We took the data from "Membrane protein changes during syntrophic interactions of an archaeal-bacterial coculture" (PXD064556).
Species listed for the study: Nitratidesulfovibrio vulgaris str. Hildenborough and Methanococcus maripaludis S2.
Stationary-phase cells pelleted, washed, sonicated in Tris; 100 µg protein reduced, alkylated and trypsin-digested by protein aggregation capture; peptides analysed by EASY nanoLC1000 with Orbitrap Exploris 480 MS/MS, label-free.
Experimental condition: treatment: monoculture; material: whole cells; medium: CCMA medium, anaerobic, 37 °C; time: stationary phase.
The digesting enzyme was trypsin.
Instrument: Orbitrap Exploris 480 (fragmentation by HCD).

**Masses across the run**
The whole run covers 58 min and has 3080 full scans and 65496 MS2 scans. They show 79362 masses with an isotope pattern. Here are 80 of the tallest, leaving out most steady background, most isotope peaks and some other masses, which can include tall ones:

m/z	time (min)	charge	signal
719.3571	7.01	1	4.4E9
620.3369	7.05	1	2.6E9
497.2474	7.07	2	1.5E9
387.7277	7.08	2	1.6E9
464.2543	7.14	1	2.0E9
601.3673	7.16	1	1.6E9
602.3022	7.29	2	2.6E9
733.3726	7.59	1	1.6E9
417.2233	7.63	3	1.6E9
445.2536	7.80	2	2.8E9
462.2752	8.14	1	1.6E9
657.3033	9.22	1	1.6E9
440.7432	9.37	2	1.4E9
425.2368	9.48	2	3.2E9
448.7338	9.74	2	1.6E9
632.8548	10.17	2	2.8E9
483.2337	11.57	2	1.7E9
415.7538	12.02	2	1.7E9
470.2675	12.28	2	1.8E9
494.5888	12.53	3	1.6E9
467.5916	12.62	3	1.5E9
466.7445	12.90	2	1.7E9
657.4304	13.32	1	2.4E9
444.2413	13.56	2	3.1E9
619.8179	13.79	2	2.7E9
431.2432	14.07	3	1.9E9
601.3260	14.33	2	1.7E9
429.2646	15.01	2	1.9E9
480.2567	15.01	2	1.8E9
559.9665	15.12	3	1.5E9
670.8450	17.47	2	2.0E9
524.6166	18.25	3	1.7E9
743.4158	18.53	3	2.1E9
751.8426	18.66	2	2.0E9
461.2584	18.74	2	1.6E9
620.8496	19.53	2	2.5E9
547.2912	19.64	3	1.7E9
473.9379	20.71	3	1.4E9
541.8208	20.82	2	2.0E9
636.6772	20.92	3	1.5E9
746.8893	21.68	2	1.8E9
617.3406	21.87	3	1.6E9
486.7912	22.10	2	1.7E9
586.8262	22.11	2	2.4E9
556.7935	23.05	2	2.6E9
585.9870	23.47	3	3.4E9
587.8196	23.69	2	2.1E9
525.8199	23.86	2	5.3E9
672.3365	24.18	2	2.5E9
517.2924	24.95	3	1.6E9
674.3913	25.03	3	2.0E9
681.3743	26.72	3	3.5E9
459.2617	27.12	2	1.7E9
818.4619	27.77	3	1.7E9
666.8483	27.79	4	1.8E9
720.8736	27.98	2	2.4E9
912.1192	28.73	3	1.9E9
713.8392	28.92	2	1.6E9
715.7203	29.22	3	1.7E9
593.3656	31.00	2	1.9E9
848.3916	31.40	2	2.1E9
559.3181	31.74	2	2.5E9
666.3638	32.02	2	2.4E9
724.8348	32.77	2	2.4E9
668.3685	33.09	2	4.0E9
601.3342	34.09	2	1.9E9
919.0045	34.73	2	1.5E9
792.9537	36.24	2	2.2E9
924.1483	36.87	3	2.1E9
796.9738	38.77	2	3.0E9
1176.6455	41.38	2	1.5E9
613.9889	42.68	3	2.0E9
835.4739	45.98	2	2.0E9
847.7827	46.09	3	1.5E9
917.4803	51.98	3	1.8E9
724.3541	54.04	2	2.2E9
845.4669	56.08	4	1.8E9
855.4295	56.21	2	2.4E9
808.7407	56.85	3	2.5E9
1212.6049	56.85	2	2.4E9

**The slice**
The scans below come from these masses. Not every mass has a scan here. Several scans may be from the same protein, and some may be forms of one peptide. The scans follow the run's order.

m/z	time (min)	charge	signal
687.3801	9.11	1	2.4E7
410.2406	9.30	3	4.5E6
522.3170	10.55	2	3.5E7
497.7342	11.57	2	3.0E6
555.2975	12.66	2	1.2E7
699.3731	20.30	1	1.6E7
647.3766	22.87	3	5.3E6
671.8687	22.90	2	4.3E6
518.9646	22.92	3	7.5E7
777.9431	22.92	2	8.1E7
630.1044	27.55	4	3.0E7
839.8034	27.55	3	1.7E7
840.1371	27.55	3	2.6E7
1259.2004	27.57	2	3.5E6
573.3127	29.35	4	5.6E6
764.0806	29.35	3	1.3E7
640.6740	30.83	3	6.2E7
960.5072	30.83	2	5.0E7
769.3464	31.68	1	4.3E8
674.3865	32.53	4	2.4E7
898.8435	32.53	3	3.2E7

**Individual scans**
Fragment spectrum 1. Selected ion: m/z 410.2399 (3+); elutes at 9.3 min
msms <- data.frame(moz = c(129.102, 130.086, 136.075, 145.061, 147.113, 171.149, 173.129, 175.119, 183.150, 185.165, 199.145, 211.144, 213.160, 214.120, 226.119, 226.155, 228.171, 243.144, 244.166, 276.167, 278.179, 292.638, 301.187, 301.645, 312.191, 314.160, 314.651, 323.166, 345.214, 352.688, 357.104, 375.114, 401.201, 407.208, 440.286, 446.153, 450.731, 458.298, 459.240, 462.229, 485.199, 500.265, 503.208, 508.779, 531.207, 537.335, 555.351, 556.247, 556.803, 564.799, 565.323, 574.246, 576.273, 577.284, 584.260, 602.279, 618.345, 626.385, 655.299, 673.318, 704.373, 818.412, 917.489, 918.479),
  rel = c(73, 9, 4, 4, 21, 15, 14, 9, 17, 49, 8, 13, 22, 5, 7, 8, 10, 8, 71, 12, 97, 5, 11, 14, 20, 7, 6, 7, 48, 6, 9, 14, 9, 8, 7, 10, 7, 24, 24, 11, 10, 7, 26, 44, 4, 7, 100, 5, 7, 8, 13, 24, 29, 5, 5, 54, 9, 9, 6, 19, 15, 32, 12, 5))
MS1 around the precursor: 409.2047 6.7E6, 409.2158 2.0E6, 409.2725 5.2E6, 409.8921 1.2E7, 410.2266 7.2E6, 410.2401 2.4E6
Ions assigned: 175.119: y1, 185.165: a2, 213.160: b2, 276.167: y2, 352.688: y6++, 401.201: y7-NH3++, 450.731: y8-NH3++, 459.240: y8++, 462.229: y4, 500.265: y9-NH3++, 508.779: y9++, 556.803: y10-NH3++, 565.323: y10++, 576.273: y5, 704.373: y6, 818.412: y7, 917.489: y8
Ranking:
* VLVVNKNGETR [secure, 99%]
Source protein: 3-dehydroquinate synthase (aroB', Q6M1B0)

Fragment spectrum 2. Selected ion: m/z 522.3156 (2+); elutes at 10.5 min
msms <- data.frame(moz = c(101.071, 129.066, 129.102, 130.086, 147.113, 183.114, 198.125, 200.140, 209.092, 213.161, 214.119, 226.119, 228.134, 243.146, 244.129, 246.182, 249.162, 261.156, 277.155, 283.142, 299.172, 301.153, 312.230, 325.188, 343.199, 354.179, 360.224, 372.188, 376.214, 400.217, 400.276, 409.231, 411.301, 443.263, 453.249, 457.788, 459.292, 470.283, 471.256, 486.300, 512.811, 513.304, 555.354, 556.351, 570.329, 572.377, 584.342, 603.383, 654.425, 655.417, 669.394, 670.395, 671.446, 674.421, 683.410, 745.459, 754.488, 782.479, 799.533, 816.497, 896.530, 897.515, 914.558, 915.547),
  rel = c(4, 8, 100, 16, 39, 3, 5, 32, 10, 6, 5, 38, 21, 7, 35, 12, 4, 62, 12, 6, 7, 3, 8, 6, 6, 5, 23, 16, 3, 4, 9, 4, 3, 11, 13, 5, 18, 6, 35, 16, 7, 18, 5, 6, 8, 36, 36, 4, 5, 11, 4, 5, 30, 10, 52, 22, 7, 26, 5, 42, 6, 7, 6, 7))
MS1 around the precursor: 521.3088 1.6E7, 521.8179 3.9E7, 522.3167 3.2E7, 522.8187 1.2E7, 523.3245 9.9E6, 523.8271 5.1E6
Ions assigned: 101.071: a2, 129.066: b2, 129.102: y1-H2O, 130.086: y1-NH3, 147.113: y1, 213.161: internal VL, 214.119: internal VN, 243.146: y2-H2O, 244.129: y2-NH3, 261.156: y2, 301.153: internal GDK, 312.230: internal VLV, 343.199: y3-NH3, 354.179: b4-H2O, 360.224: y3, 372.188: b4, 400.217: internal GDKV, 400.276: y7++, 443.263: a5, 453.249: b5-H2O, 457.788: y8++, 459.292: y4, 471.256: b5, 486.300: y9++, 512.811: parent-H2O++, 513.304: parent-NH3++, 555.354: y5-NH3, 572.377: y5, 584.342: b6, 654.425: y6-NH3, 655.417: a7, 671.446: y6, 683.410: b7, 754.488: a8, 782.479: b8, 799.533: y7
Ranking:
* AGDKVLVVNK as its M+1 isotope [probable, 90%]
Source protein: 3-dehydroquinate synthase (aroB', Q6M1B0)

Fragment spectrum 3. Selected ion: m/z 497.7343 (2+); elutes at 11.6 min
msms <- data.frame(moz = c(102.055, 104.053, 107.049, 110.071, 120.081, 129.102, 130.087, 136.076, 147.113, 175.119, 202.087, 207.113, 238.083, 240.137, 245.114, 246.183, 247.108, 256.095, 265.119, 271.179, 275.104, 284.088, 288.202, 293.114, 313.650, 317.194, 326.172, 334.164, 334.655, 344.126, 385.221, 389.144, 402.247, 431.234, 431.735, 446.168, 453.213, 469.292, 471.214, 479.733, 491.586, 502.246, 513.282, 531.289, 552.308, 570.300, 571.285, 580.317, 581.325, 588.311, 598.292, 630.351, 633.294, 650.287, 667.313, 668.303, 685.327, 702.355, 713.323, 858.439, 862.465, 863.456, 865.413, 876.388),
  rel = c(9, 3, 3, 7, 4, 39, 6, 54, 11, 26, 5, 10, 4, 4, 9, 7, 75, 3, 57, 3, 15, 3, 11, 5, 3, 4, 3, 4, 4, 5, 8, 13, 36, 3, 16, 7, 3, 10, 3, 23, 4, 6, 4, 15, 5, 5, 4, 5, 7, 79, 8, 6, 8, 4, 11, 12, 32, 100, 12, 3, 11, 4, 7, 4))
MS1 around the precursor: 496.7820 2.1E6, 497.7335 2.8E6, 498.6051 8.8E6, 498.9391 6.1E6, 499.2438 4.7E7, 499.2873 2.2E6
Ions assigned: 102.055: a1, 136.076: immonium Y, 175.119: y1, 265.119: a2, 271.179: y2-NH3, 275.104: b2-H2O, 288.202: y2, 293.114: b2, 385.221: y3-NH3, 389.144: b3-H2O, 402.247: y3, 446.168: b4-H2O, 513.282: y4-H2O, 531.289: y4, 570.300: y5-H2O, 571.285: y5-NH3, 588.311: y5, 685.327: y6-NH3, 702.355: y6, 865.413: y7
Ranking:
* EYNGENLR [secure, 99%]
Source protein: 3-dehydroquinate synthase (aroB', Q6M1B0)

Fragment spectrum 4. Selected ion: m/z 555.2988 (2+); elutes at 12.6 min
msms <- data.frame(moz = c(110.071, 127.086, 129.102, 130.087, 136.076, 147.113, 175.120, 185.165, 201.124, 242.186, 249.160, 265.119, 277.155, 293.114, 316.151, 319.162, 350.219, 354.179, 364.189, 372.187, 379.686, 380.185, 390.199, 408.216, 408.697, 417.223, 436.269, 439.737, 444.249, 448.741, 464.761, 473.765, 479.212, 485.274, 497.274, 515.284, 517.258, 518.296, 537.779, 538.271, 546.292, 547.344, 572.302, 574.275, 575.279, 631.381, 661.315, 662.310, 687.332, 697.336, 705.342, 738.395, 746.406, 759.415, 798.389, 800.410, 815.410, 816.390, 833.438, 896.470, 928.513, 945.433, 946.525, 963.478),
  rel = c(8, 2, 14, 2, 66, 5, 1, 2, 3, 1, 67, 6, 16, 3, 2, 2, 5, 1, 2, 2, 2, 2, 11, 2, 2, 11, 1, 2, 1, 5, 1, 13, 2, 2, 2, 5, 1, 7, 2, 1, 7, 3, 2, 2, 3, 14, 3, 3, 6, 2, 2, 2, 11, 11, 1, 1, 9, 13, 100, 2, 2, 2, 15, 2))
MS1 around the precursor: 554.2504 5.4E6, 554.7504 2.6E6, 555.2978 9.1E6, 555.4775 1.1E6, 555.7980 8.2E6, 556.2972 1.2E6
Ions assigned: 129.102: y1-H2O, 130.087: y1-NH3, 136.076: immonium Y, 147.113: y1, 201.124: internal LS, 242.186: internal LK, 249.160: a2, 277.155: b2, 316.151: internal LSD, 319.162: y3, 364.189: b3, 372.187: y4-H2O, 390.199: y4, 408.216: y8-H2O++, 417.223: y8++, 444.249: internal SDLK, 464.761: y9-H2O++, 473.765: y9++, 479.212: b4, 518.296: y5, 546.292: parent-H2O++, 631.381: y6, 746.406: y7, 833.438: y8, 928.513: y9-H2O, 946.525: y9, 963.478: b9
Ranking:
* YLSDLKAGDK [secure, 99%]
Source protein: 3-dehydroquinate synthase (aroB', Q6M1B0)

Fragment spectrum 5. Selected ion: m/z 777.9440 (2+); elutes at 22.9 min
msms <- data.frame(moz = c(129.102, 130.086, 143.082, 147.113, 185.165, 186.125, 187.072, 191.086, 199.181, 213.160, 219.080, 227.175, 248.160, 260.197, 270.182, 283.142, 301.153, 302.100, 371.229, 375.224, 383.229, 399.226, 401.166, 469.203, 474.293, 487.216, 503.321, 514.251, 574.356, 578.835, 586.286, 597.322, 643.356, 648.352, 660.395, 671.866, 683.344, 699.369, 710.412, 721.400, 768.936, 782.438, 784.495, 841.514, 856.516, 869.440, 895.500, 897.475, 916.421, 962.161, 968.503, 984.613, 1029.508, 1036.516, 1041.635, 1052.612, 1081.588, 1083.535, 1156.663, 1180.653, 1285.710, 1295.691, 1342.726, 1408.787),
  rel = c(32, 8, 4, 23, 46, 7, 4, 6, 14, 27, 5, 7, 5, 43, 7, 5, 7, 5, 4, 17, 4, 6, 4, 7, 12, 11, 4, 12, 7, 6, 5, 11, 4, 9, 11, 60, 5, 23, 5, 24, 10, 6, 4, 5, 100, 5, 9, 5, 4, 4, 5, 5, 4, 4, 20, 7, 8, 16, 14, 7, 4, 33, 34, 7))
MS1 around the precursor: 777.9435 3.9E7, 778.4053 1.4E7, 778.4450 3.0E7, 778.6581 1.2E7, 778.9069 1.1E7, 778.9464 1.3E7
Ions assigned: 129.102: y1-H2O, 130.086: y1-NH3, 147.113: y1, 185.165: a2, 186.125: internal GK, 187.072: internal GE, 213.160: b2, 260.197: y2, 270.182: b3, 301.153: internal DGK, 302.100: internal GED, 371.229: y7-H2O++, 375.224: y3, 383.229: internal PVSV, 399.226: b4, 401.166: internal VGED, 474.293: y4, 514.251: b5, 578.835: y11++, 597.322: internal PVSVVD, 643.356: y12++, 648.352: b13++, 660.395: y6, 671.866: y13++, 699.369: b7, 721.400: y14++, 768.936: parent-H2O++, 856.516: y8, 895.500: b9, 984.613: y9, 1041.635: y10, 1081.588: b11, 1156.663: y11, 1180.653: b12, 1285.710: y12, 1295.691: b13, 1342.726: y13, 1408.787: b14
Ranking:
* LVGEDGKPVSVVDLK [secure, 99%]
Source protein: 3-dehydroquinate synthase (aroB', Q6M1B0)

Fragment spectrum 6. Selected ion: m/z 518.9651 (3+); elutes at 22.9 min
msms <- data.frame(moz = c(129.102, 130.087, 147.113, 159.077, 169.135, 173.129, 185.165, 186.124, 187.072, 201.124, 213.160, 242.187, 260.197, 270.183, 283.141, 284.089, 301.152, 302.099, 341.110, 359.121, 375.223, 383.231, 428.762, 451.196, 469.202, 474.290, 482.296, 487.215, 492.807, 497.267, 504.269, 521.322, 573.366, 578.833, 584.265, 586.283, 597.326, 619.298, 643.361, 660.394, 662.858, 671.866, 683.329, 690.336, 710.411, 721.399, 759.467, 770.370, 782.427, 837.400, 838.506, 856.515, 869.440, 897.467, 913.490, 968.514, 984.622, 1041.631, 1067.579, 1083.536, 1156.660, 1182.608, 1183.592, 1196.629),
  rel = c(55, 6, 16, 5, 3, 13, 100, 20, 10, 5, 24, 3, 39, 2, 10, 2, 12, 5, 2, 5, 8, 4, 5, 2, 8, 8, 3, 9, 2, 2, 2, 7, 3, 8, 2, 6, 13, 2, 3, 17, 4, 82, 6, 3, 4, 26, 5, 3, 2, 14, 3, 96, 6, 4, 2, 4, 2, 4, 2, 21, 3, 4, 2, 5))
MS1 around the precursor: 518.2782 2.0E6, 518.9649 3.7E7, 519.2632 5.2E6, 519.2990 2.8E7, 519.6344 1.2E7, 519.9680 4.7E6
The same neutral mass as scan 5, at another charge and at about the same time. Recurring here: scan 5's y6, y8, y10, y11, y11++, y12++, y13++ and y14++.
Ions assigned: 129.102: y1-H2O, 130.087: y1-NH3, 147.113: y1, 159.077: internal GE-CO, 185.165: a2, 186.124: internal GK, 187.072: internal GE, 213.160: b2, 242.187: a3, 260.197: y2, 270.183: b3, 284.089: internal GED-H2O, 301.152: internal DGK, 302.099: internal GED, 359.121: internal GEDG, 375.223: y3, 383.231: internal PVSV, 428.762: y8++, 474.290: y4, 482.296: internal PVSVV, 492.807: y9++, 521.322: y10++, 573.366: y5, 578.833: y11++, 597.326: internal PVSVVD, 643.361: y12++, 660.394: y6, 662.858: y13-H2O++, 671.866: y13++, 721.399: y14++, 759.467: y7, 838.506: y8-H2O, 856.515: y8, 1041.631: y10, 1156.660: y11
Ranking:
* LVGEDGKPVSVVDLK [secure, 99%]
Source protein: 3-dehydroquinate synthase (aroB', Q6M1B0)
Looks chimeric with: TVFADIDEK/2 at m/z 519.26, with 201.124: b2, 504.269: y4, 619.298: y5, 690.336: y6, 837.400: y7

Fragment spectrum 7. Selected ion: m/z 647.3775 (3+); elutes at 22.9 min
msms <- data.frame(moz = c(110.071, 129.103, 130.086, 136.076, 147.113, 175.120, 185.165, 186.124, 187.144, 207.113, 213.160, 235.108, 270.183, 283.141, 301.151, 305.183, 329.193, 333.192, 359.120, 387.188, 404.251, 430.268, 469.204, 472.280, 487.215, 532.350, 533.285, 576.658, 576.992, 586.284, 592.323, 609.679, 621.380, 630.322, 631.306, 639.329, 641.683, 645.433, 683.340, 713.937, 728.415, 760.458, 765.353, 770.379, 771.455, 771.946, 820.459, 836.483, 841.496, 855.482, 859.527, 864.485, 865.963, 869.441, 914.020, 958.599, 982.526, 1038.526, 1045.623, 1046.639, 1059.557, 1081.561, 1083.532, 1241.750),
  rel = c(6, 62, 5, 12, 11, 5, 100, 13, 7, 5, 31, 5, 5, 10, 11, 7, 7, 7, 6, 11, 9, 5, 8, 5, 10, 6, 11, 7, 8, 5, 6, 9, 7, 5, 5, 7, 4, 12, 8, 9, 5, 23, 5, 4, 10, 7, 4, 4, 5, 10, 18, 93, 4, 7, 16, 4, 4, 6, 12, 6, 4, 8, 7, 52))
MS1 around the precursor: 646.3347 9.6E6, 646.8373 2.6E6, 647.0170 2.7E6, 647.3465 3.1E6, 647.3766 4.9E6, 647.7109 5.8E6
Against scan 6, the neutral mass is about 385.24 Da heavier. Shared peaks include that scan's b2, b3 and y1. Moved by the same mass: scan 6's y2 to 645.433 (y6 here), y3 to 760.458 (y7 here), y4 to 859.527 (y8 here), y5 to 958.599 (y9 here), y6 to 1045.623 (y10 here).
Ions assigned: 129.103: y1-H2O, 130.086: y1-NH3, 147.113: y1, 185.165: a2, 186.124: internal GK, 213.160: b2, 270.183: b3, 301.151: internal DGK, 305.183: y3, 359.120: internal GEDG, 404.251: y4, 430.268: y8++, 532.350: y5, 576.658: y17+++, 576.992: y17+++ iso1, 609.679: y18+++, 621.380: y12++, 645.433: y6, 713.937: y14++, 760.458: y7, 771.455: y15++, 855.482: y17-H2O++, 859.527: y8, 864.485: y17++, 914.020: y18++, 958.599: y9, 982.526: b10, 1045.623: y10, 1241.750: y12
Ranking:
* LVGEDGKPVSVVDLKVGTK [secure, 99%]
Source protein: 3-dehydroquinate synthase (aroB', Q6M1B0)

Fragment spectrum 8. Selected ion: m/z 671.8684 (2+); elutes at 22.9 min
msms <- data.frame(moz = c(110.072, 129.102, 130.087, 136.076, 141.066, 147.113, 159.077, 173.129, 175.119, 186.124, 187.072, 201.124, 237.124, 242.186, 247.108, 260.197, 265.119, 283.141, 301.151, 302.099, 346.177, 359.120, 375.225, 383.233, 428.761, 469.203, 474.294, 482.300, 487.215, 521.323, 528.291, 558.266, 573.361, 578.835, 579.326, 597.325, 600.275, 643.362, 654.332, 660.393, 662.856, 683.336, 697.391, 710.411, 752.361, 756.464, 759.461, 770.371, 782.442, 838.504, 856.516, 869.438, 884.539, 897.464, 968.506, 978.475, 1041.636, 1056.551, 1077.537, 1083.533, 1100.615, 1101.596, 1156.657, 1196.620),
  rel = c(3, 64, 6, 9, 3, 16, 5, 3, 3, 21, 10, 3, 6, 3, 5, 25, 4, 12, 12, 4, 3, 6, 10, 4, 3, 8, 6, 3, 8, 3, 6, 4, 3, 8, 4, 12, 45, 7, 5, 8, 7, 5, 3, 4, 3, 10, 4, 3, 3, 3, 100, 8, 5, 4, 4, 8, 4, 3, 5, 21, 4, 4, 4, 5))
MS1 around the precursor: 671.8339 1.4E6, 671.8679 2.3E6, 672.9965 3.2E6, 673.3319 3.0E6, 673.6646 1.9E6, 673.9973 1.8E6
Relative to scan 5, this peptide measures about 212.15 Da lighter. The two peak together, so the shorter may have broken off the longer in the ion source. Recurring here: scan 5's y2, y3, y4, y6, y8, y10, y11 and y11++. Moved by the same mass: that scan's b4 to 187.072 (b2 here), b5 to 302.099 (b3 here), b7 to 487.215 (b5 here), b9 to 683.336 (b7 here), b11 to 869.438 (b9 here).
Ions assigned: 129.102: y1-H2O, 130.087: y1-NH3, 147.113: y1, 159.077: a2, 186.124: internal GK, 187.072: b2, 242.186: y2-H2O, 260.197: y2, 301.151: internal DGK, 302.099: b3, 359.120: b4, 375.225: y3, 428.761: y8++, 469.203: b5-H2O, 474.294: y4, 482.300: internal PVSVV, 487.215: b5, 521.323: y10++, 573.361: y5, 578.835: y11++, 597.325: internal PVSVVD, 660.393: y6, 662.856: parent-H2O++, 683.336: b7, 752.361: b8-H2O, 759.461: y7, 770.371: b8, 838.504: y8-H2O, 856.516: y8, 869.438: b9, 968.506: b10, 1041.636: y10, 1083.533: b11, 1156.657: y11, 1196.620: b12
Ranking:
* GEDGKPVSVVDLK [secure, 99%]
Source protein: 3-dehydroquinate synthase (aroB', Q6M1B0)

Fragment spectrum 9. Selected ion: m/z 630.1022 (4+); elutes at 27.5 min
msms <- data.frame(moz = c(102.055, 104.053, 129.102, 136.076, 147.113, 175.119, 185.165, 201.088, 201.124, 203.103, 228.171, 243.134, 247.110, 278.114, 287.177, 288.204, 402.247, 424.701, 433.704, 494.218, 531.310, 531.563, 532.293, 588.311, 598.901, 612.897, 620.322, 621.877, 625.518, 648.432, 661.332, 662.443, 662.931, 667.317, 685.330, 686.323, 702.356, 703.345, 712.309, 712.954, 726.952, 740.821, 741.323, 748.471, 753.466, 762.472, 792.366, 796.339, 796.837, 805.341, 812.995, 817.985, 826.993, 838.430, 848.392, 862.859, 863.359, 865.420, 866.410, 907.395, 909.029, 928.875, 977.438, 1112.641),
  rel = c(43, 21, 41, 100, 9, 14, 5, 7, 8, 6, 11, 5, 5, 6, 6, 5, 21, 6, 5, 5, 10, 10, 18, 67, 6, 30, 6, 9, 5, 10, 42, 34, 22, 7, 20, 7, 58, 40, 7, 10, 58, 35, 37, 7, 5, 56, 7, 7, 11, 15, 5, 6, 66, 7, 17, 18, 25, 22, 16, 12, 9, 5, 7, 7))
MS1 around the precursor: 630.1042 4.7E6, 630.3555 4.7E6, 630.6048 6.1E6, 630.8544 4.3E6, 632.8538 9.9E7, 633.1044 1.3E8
Relative to scan 3, the neutral mass is about 1522.93 Da heavier. Shared peaks include scan 3's y1, y2, y3, y5, y6 and y7.
Ions assigned: 102.055: immonium E, 136.076: immonium Y, 175.119: y1, 201.088: internal EA, 228.171: b2, 243.134: internal IE, 278.114: internal YN, 288.204: y2, 402.247: y3, 424.701: y7-NH3++, 588.311: y5, 612.897: b10++, 685.330: y6-NH3, 702.356: y6, 726.952: b12++, 753.466: b13-H2O++, 762.472: b13++, 817.985: b14-H2O++, 826.993: b14++, 848.392: y7-NH3, 865.420: y7, 977.438: y8-NH3
Ranking:
* VKIEKRPLFLVEAEYNGENLR [secure, 99%]
Source protein: 3-dehydroquinate synthase (aroB', Q6M1B0)

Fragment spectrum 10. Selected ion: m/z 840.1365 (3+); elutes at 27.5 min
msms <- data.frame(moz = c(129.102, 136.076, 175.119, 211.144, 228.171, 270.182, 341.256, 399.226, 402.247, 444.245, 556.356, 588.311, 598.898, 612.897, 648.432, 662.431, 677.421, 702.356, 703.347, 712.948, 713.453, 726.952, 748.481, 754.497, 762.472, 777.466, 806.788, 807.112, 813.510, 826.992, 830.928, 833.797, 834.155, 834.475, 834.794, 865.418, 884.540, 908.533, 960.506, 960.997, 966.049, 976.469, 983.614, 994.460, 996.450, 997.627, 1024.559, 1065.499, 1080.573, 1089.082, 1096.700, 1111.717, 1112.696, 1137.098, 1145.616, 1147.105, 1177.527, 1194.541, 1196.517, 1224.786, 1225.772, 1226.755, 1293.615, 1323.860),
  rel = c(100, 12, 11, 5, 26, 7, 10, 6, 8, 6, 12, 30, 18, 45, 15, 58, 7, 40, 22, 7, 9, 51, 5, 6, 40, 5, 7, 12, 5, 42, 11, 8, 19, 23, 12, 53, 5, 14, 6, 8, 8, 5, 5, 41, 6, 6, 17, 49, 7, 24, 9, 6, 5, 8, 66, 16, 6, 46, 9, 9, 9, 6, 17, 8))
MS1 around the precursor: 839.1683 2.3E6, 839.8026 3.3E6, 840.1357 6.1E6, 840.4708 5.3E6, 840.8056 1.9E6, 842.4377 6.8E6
Ions assigned: 136.076: immonium Y, 175.119: y1, 211.144: b2-NH3, 228.171: b2, 341.256: b3, 402.247: y3, 556.356: b9++, 588.311: y5, 612.897: b10++, 662.431: b11++, 702.356: y6, 726.952: b12++, 754.497: b6, 762.472: b13++, 826.992: b14++, 833.797: parent-H2O+++, 865.418: y7, 908.533: b15++, 960.506: y16++, 994.460: y8, 1024.559: y17++, 1065.499: y9, 1089.082: y18++, 1137.098: y19-NH3++, 1145.616: y19++, 1194.541: y10, 1224.786: b10, 1293.615: y11, 1323.860: b11
Ranking:
* VKIEKRPLFLVEAEYNGENLR as its M+1 isotope [secure, 99%]
Source protein: 3-dehydroquinate synthase (aroB', Q6M1B0)

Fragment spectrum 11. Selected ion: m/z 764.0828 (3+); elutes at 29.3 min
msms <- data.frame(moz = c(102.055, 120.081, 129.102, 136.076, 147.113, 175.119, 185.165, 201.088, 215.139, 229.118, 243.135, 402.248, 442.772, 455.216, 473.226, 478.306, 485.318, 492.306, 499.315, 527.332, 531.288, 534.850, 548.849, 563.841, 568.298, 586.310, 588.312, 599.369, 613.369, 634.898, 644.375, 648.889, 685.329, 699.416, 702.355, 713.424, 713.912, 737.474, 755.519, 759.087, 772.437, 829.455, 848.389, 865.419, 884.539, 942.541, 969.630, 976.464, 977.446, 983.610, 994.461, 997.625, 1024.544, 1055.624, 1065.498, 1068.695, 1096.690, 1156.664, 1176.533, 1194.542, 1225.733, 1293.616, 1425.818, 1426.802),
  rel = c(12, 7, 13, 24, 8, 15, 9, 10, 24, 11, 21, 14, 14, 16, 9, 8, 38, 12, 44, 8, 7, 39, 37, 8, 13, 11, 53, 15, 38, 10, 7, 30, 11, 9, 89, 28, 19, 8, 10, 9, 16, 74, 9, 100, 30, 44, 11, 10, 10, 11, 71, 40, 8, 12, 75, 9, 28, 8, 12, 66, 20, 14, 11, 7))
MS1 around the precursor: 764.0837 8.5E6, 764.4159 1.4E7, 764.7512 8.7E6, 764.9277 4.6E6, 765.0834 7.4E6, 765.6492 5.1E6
Compared with scan 9, the neutral mass is about 227.15 Da lighter. Shared peaks include scan 9's y1, y3, y5, y6 and y7. Shifted by that mass, divided by the ion's charge: scan 9's b10++ to 499.315 (b8++ here), b12++ to 613.369 (b10++ here), b13++ to 648.889 (b11++ here).
Ions assigned: 102.055: immonium E, 120.081: immonium F, 136.076: immonium Y, 175.119: y1, 201.088: internal EA, 215.139: a2, 229.118: internal VE, 243.135: b2, 402.248: y3, 442.772: b7++, 499.315: b8++, 527.332: b4, 531.288: y4, 548.849: b9++, 588.312: y5, 613.369: b10++, 648.889: b11++, 685.329: y6-NH3, 702.355: y6, 737.474: b6, 848.389: y7-NH3, 865.419: y7, 884.539: b7, 969.630: a8, 994.461: y8, 997.625: b8, 1024.544: y17++, 1065.498: y9, 1068.695: a9, 1096.690: b9, 1176.533: y10-H2O, 1194.542: y10, 1225.733: b10, 1293.616: y11, 1425.818: b12
Ranking:
* IEKRPLFLVEAEYNGENLR [secure, 99%]
Source protein: 3-dehydroquinate synthase (aroB', Q6M1B0)

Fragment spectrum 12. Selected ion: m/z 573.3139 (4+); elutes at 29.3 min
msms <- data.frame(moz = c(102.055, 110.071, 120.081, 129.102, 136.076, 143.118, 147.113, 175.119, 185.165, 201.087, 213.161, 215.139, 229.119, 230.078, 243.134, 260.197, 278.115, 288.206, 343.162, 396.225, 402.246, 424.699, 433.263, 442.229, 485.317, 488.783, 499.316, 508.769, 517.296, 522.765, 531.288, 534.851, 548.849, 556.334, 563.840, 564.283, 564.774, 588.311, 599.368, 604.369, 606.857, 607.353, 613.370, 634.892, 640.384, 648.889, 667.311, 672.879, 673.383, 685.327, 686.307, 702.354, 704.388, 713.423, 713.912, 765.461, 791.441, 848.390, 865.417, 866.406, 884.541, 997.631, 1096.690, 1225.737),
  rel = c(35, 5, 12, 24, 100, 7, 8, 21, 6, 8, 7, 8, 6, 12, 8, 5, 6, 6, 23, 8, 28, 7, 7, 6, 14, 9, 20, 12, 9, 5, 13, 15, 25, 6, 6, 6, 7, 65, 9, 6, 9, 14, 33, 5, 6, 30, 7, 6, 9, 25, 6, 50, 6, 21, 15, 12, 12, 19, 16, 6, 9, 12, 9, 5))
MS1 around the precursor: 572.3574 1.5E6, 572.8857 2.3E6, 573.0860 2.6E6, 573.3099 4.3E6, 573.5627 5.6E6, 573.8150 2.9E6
Same neutral mass as scan 11, in a different charge state and at about the same time. Recurring here: that scan's b10++, b11++, y1, y3, y4, y5, y6 and y7.
Ions assigned: 102.055: immonium E, 120.081: immonium F, 136.076: immonium Y, 175.119: y1, 185.165: internal LV-CO, 201.087: internal EA, 213.161: internal LV, 215.139: a2, 229.119: internal VE, 243.134: b2, 278.115: internal YN, 288.206: y2, 402.246: y3, 424.699: y7-NH3++, 499.316: b8++, 531.288: y4, 548.849: b9++, 588.311: y5, 604.369: b10-H2O++, 607.353: b5-NH3, 613.370: b10++, 640.384: b11-NH3++, 648.889: b11++, 685.327: y6-NH3, 702.354: y6, 848.390: y7-NH3, 865.417: y7, 884.541: b7, 997.631: b8, 1096.690: b9, 1225.737: b10
Ranking:
* IEKRPLFLVEAEYNGENLR [secure, 99%]
Source protein: 3-dehydroquinate synthase (aroB', Q6M1B0)

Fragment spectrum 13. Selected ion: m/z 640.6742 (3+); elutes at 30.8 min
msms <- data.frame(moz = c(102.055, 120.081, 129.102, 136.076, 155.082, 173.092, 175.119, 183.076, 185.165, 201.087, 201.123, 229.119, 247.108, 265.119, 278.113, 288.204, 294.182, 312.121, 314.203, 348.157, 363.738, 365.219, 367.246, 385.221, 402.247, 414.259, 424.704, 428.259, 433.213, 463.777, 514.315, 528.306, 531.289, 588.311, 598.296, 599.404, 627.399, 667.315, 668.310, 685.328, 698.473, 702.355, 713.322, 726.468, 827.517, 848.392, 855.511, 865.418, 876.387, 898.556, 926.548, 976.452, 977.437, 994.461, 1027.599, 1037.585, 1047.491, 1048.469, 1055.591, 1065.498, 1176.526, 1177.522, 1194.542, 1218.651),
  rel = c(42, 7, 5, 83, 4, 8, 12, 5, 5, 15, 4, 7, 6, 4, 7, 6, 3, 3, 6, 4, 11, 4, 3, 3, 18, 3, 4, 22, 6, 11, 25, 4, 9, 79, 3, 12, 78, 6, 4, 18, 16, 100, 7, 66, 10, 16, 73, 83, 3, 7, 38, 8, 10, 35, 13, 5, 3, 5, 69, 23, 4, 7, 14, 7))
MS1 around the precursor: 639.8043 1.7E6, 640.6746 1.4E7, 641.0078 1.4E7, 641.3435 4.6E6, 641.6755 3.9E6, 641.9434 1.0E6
Compared with scan 12, the neutral mass is about 370.23 Da lighter. The peaks in common include scan 12's y1, y2, y3, y4, y5, y6 and y7. Moved by the same mass, divided by the ion's charge: that scan's b7 to 514.315 (b4 here), b8 to 627.399 (b5 here), b8++ to 314.203 (b5++ here), b9 to 726.468 (b6 here), b9++ to 363.738 (b6++ here).
Ions assigned: 102.055: immonium E, 120.081: immonium F, 136.076: immonium Y, 173.092: internal EA-CO, 175.119: y1, 183.076: internal EA-H2O, 201.087: internal EA, 201.123: internal VE-CO, 229.119: internal VE, 278.113: internal YN, 288.204: y2, 314.203: b5++, 363.738: b6++, 367.246: b3, 385.221: y3-NH3, 402.247: y3, 428.259: b7++, 433.213: y7++, 463.777: b8++, 514.315: b4, 531.289: y4, 588.311: y5, 599.404: a5, 627.399: b5, 685.328: y6-NH3, 698.473: a6, 702.355: y6, 726.468: b6, 827.517: a7, 848.392: y7-NH3, 855.511: b7, 865.418: y7, 898.556: a8, 926.548: b8, 976.452: y8-H2O, 977.437: y8-NH3, 994.461: y8, 1027.599: a9, 1037.585: b9-H2O, 1047.491: y9-H2O, 1048.469: y9-NH3, 1055.591: b9, 1065.498: y9, 1176.526: y10-H2O, 1177.522: y10-NH3, 1194.542: y10, 1218.651: b10
Ranking:
* RPLFLVEAEYNGENLR [secure, 99%]
Source protein: 3-dehydroquinate synthase (aroB', Q6M1B0)

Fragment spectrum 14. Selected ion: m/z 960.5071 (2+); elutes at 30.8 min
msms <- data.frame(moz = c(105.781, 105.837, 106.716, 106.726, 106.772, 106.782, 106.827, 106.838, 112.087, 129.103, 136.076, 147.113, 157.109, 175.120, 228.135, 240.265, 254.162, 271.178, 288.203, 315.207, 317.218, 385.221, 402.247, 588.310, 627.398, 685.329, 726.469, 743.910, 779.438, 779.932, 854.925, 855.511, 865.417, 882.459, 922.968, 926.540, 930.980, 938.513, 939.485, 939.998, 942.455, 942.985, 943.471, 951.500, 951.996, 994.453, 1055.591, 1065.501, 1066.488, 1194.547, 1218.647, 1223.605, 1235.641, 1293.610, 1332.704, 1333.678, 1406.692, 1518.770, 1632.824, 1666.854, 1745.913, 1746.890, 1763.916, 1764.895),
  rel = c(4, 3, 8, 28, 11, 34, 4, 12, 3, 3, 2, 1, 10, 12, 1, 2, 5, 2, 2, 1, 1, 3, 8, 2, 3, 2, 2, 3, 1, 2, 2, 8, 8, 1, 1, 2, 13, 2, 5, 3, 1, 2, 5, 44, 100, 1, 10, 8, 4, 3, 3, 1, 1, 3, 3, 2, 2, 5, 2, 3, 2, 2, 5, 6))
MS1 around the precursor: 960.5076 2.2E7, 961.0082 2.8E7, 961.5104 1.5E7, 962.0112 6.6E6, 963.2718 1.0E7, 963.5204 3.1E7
Same neutral mass as scan 13, in a different charge state and at about the same time. Shared peaks include that scan's y1, y2, y3, y5, y7, y8, y9 and y10.
Ions assigned: 112.087: immonium R-NH3, 136.076: immonium Y, 157.109: y1-H2O, 175.120: y1, 228.135: internal NL, 254.162: b2, 271.178: y2-NH3, 288.203: y2, 385.221: y3-NH3, 402.247: y3, 588.310: y5, 627.398: b5, 685.329: y6-NH3, 726.469: b6, 855.511: b7, 865.417: y7, 882.459: y15++, 926.540: b8, 951.500: parent-H2O++, 951.996: parent-NH3++, 994.453: y8, 1055.591: b9, 1065.501: y9, 1194.547: y10, 1218.647: b10, 1293.610: y11, 1332.704: b11, 1406.692: y12, 1518.770: b13, 1632.824: b14, 1666.854: y14, 1745.913: b15, 1746.890: y15-NH3, 1763.916: y15
Ranking:
* RPLFLVEAEYNGENLR [secure, 99%]
Source protein: 3-dehydroquinate synthase (aroB', Q6M1B0)

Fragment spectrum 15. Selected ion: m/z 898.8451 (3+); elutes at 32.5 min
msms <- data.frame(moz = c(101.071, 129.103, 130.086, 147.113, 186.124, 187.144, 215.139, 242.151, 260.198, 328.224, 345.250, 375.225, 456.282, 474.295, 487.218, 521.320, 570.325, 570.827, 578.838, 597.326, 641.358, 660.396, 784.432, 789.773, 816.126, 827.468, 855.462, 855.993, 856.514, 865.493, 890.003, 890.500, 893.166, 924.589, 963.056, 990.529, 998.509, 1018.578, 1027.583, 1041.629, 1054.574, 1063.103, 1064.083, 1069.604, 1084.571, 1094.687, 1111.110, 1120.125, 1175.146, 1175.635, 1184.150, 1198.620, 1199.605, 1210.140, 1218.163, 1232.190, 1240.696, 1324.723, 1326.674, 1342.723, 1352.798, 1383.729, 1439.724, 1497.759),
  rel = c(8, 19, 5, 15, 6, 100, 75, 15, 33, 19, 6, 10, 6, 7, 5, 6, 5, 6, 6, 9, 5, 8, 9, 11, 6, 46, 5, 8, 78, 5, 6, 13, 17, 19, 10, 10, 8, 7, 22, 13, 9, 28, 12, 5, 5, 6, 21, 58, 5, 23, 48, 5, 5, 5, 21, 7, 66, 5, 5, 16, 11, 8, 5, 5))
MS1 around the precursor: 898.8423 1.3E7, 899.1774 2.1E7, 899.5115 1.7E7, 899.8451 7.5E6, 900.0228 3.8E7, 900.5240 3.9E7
Relative to scan 6, this peptide measures about 1139.64 Da heavier. Shared peaks include scan 6's y2, y3, y4, y6, y8, y10, y10++ and y11++. Moved by the same mass: scan 6's b2 to 1352.798 (b12 here).
Ions assigned: 101.071: immonium Q, 129.103: y1-H2O, 130.086: y1-NH3, 147.113: y1, 186.124: internal GK, 187.144: a2, 215.139: b2, 242.151: internal LQ, 260.198: y2, 328.224: b3, 375.225: y3, 456.282: b4, 474.295: y4, 521.320: y10++, 570.325: b5, 570.827: b10++, 578.838: y11++, 597.326: internal PVSVVD, 641.358: b6, 660.396: y6, 789.773: y22+++, 827.468: y23+++, 855.993: y16++, 856.514: y8, 893.166: parent-NH3+++, 963.056: y18++, 1018.578: y19-H2O++, 1027.583: y19++, 1041.629: y10, 1054.574: y20-NH3++, 1063.103: y20++, 1111.110: b21++, 1120.125: y21++, 1175.146: y22-H2O++, 1175.635: y22-NH3++, 1184.150: y22++, 1218.163: b23++, 1232.190: y23-NH3++, 1240.696: y23++, 1324.723: y13-H2O, 1342.723: y13, 1352.798: b12
Ranking:
* TILQNAETIRLVGEDGKPVSVVDLK [secure, 99%]
Source protein: 3-dehydroquinate synthase (aroB', Q6M1B0)

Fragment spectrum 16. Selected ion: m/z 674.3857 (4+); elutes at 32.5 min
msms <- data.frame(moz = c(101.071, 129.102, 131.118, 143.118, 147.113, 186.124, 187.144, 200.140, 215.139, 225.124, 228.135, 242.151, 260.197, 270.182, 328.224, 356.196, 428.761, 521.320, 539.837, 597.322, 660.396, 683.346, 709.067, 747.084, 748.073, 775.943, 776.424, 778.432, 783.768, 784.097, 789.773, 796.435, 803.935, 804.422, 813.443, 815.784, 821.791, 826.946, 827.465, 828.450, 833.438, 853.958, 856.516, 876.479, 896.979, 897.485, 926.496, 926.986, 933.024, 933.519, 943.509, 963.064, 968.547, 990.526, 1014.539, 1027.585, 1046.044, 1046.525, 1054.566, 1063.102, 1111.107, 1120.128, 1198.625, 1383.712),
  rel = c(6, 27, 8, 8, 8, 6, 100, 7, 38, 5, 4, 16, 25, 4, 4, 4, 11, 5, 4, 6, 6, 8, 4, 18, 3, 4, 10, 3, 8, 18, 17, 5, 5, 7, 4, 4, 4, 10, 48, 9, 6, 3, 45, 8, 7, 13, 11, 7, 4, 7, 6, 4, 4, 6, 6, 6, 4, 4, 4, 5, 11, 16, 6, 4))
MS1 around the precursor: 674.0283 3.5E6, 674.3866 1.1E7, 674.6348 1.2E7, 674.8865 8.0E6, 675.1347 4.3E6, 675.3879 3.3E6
The same neutral mass as scan 15, in a different charge state and at about the same time. Shared peaks include that scan's y8, y10++, y18++, y19++, y20++, y21++, y22+++ and y23+++.
Ions assigned: 101.071: immonium Q, 129.102: y1-H2O, 147.113: y1, 186.124: internal GK, 187.144: a2, 215.139: b2, 242.151: internal LQ, 260.197: y2, 270.182: internal LVG, 328.224: b3, 356.196: internal LQN, 428.761: y8++, 521.320: y10++, 597.322: internal PVSVVD, 660.396: y6, 709.067: y20+++, 747.084: y21+++, 789.773: y22+++, 827.465: y23+++, 856.516: y8, 963.064: y18++, 1027.585: y19++, 1063.102: y20++, 1111.107: b21++, 1120.128: y21++
Ranking:
* TILQNAETIRLVGEDGKPVSVVDLK [secure, 99%]
Source protein: 3-dehydroquinate synthase (aroB', Q6M1B0)

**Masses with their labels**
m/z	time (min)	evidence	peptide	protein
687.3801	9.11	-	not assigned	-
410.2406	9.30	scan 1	VLVVNKNGETR	aroB'
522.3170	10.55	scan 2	AGDKVLVVNK as its M+1 isotope	aroB'
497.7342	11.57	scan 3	EYNGENLR	aroB'
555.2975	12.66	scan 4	YLSDLKAGDK	aroB'
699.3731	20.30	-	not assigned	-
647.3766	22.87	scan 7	LVGEDGKPVSVVDLKVGTK	aroB'
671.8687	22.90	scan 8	GEDGKPVSVVDLK	aroB'
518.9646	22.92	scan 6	LVGEDGKPVSVVDLK	aroB'
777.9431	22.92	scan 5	LVGEDGKPVSVVDLK	aroB'
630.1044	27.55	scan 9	VKIEKRPLFLVEAEYNGENLR	aroB'
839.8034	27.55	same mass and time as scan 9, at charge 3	VKIEKRPLFLVEAEYNGENLR	aroB'
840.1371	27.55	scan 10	VKIEKRPLFLVEAEYNGENLR as its M+1 isotope	aroB'
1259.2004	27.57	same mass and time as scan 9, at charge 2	VKIEKRPLFLVEAEYNGENLR	aroB'
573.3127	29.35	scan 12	IEKRPLFLVEAEYNGENLR	aroB'
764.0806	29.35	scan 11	IEKRPLFLVEAEYNGENLR	aroB'
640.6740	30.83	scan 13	RPLFLVEAEYNGENLR	aroB'
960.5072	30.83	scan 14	RPLFLVEAEYNGENLR	aroB'
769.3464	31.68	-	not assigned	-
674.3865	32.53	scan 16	TILQNAETIRLVGEDGKPVSVVDLK	aroB'
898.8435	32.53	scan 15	TILQNAETIRLVGEDGKPVSVVDLK	aroB'

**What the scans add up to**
- Scans 1, 2, 3, 4, 5, 6, 7, 8, 9, 10, 11, 12, 13, 14, 15 and 16: 11 peptides of 3-dehydroquinate synthase (aroB', Q6M1B0). These scans cover residues 262-282 and 289-338 of its 361 residues.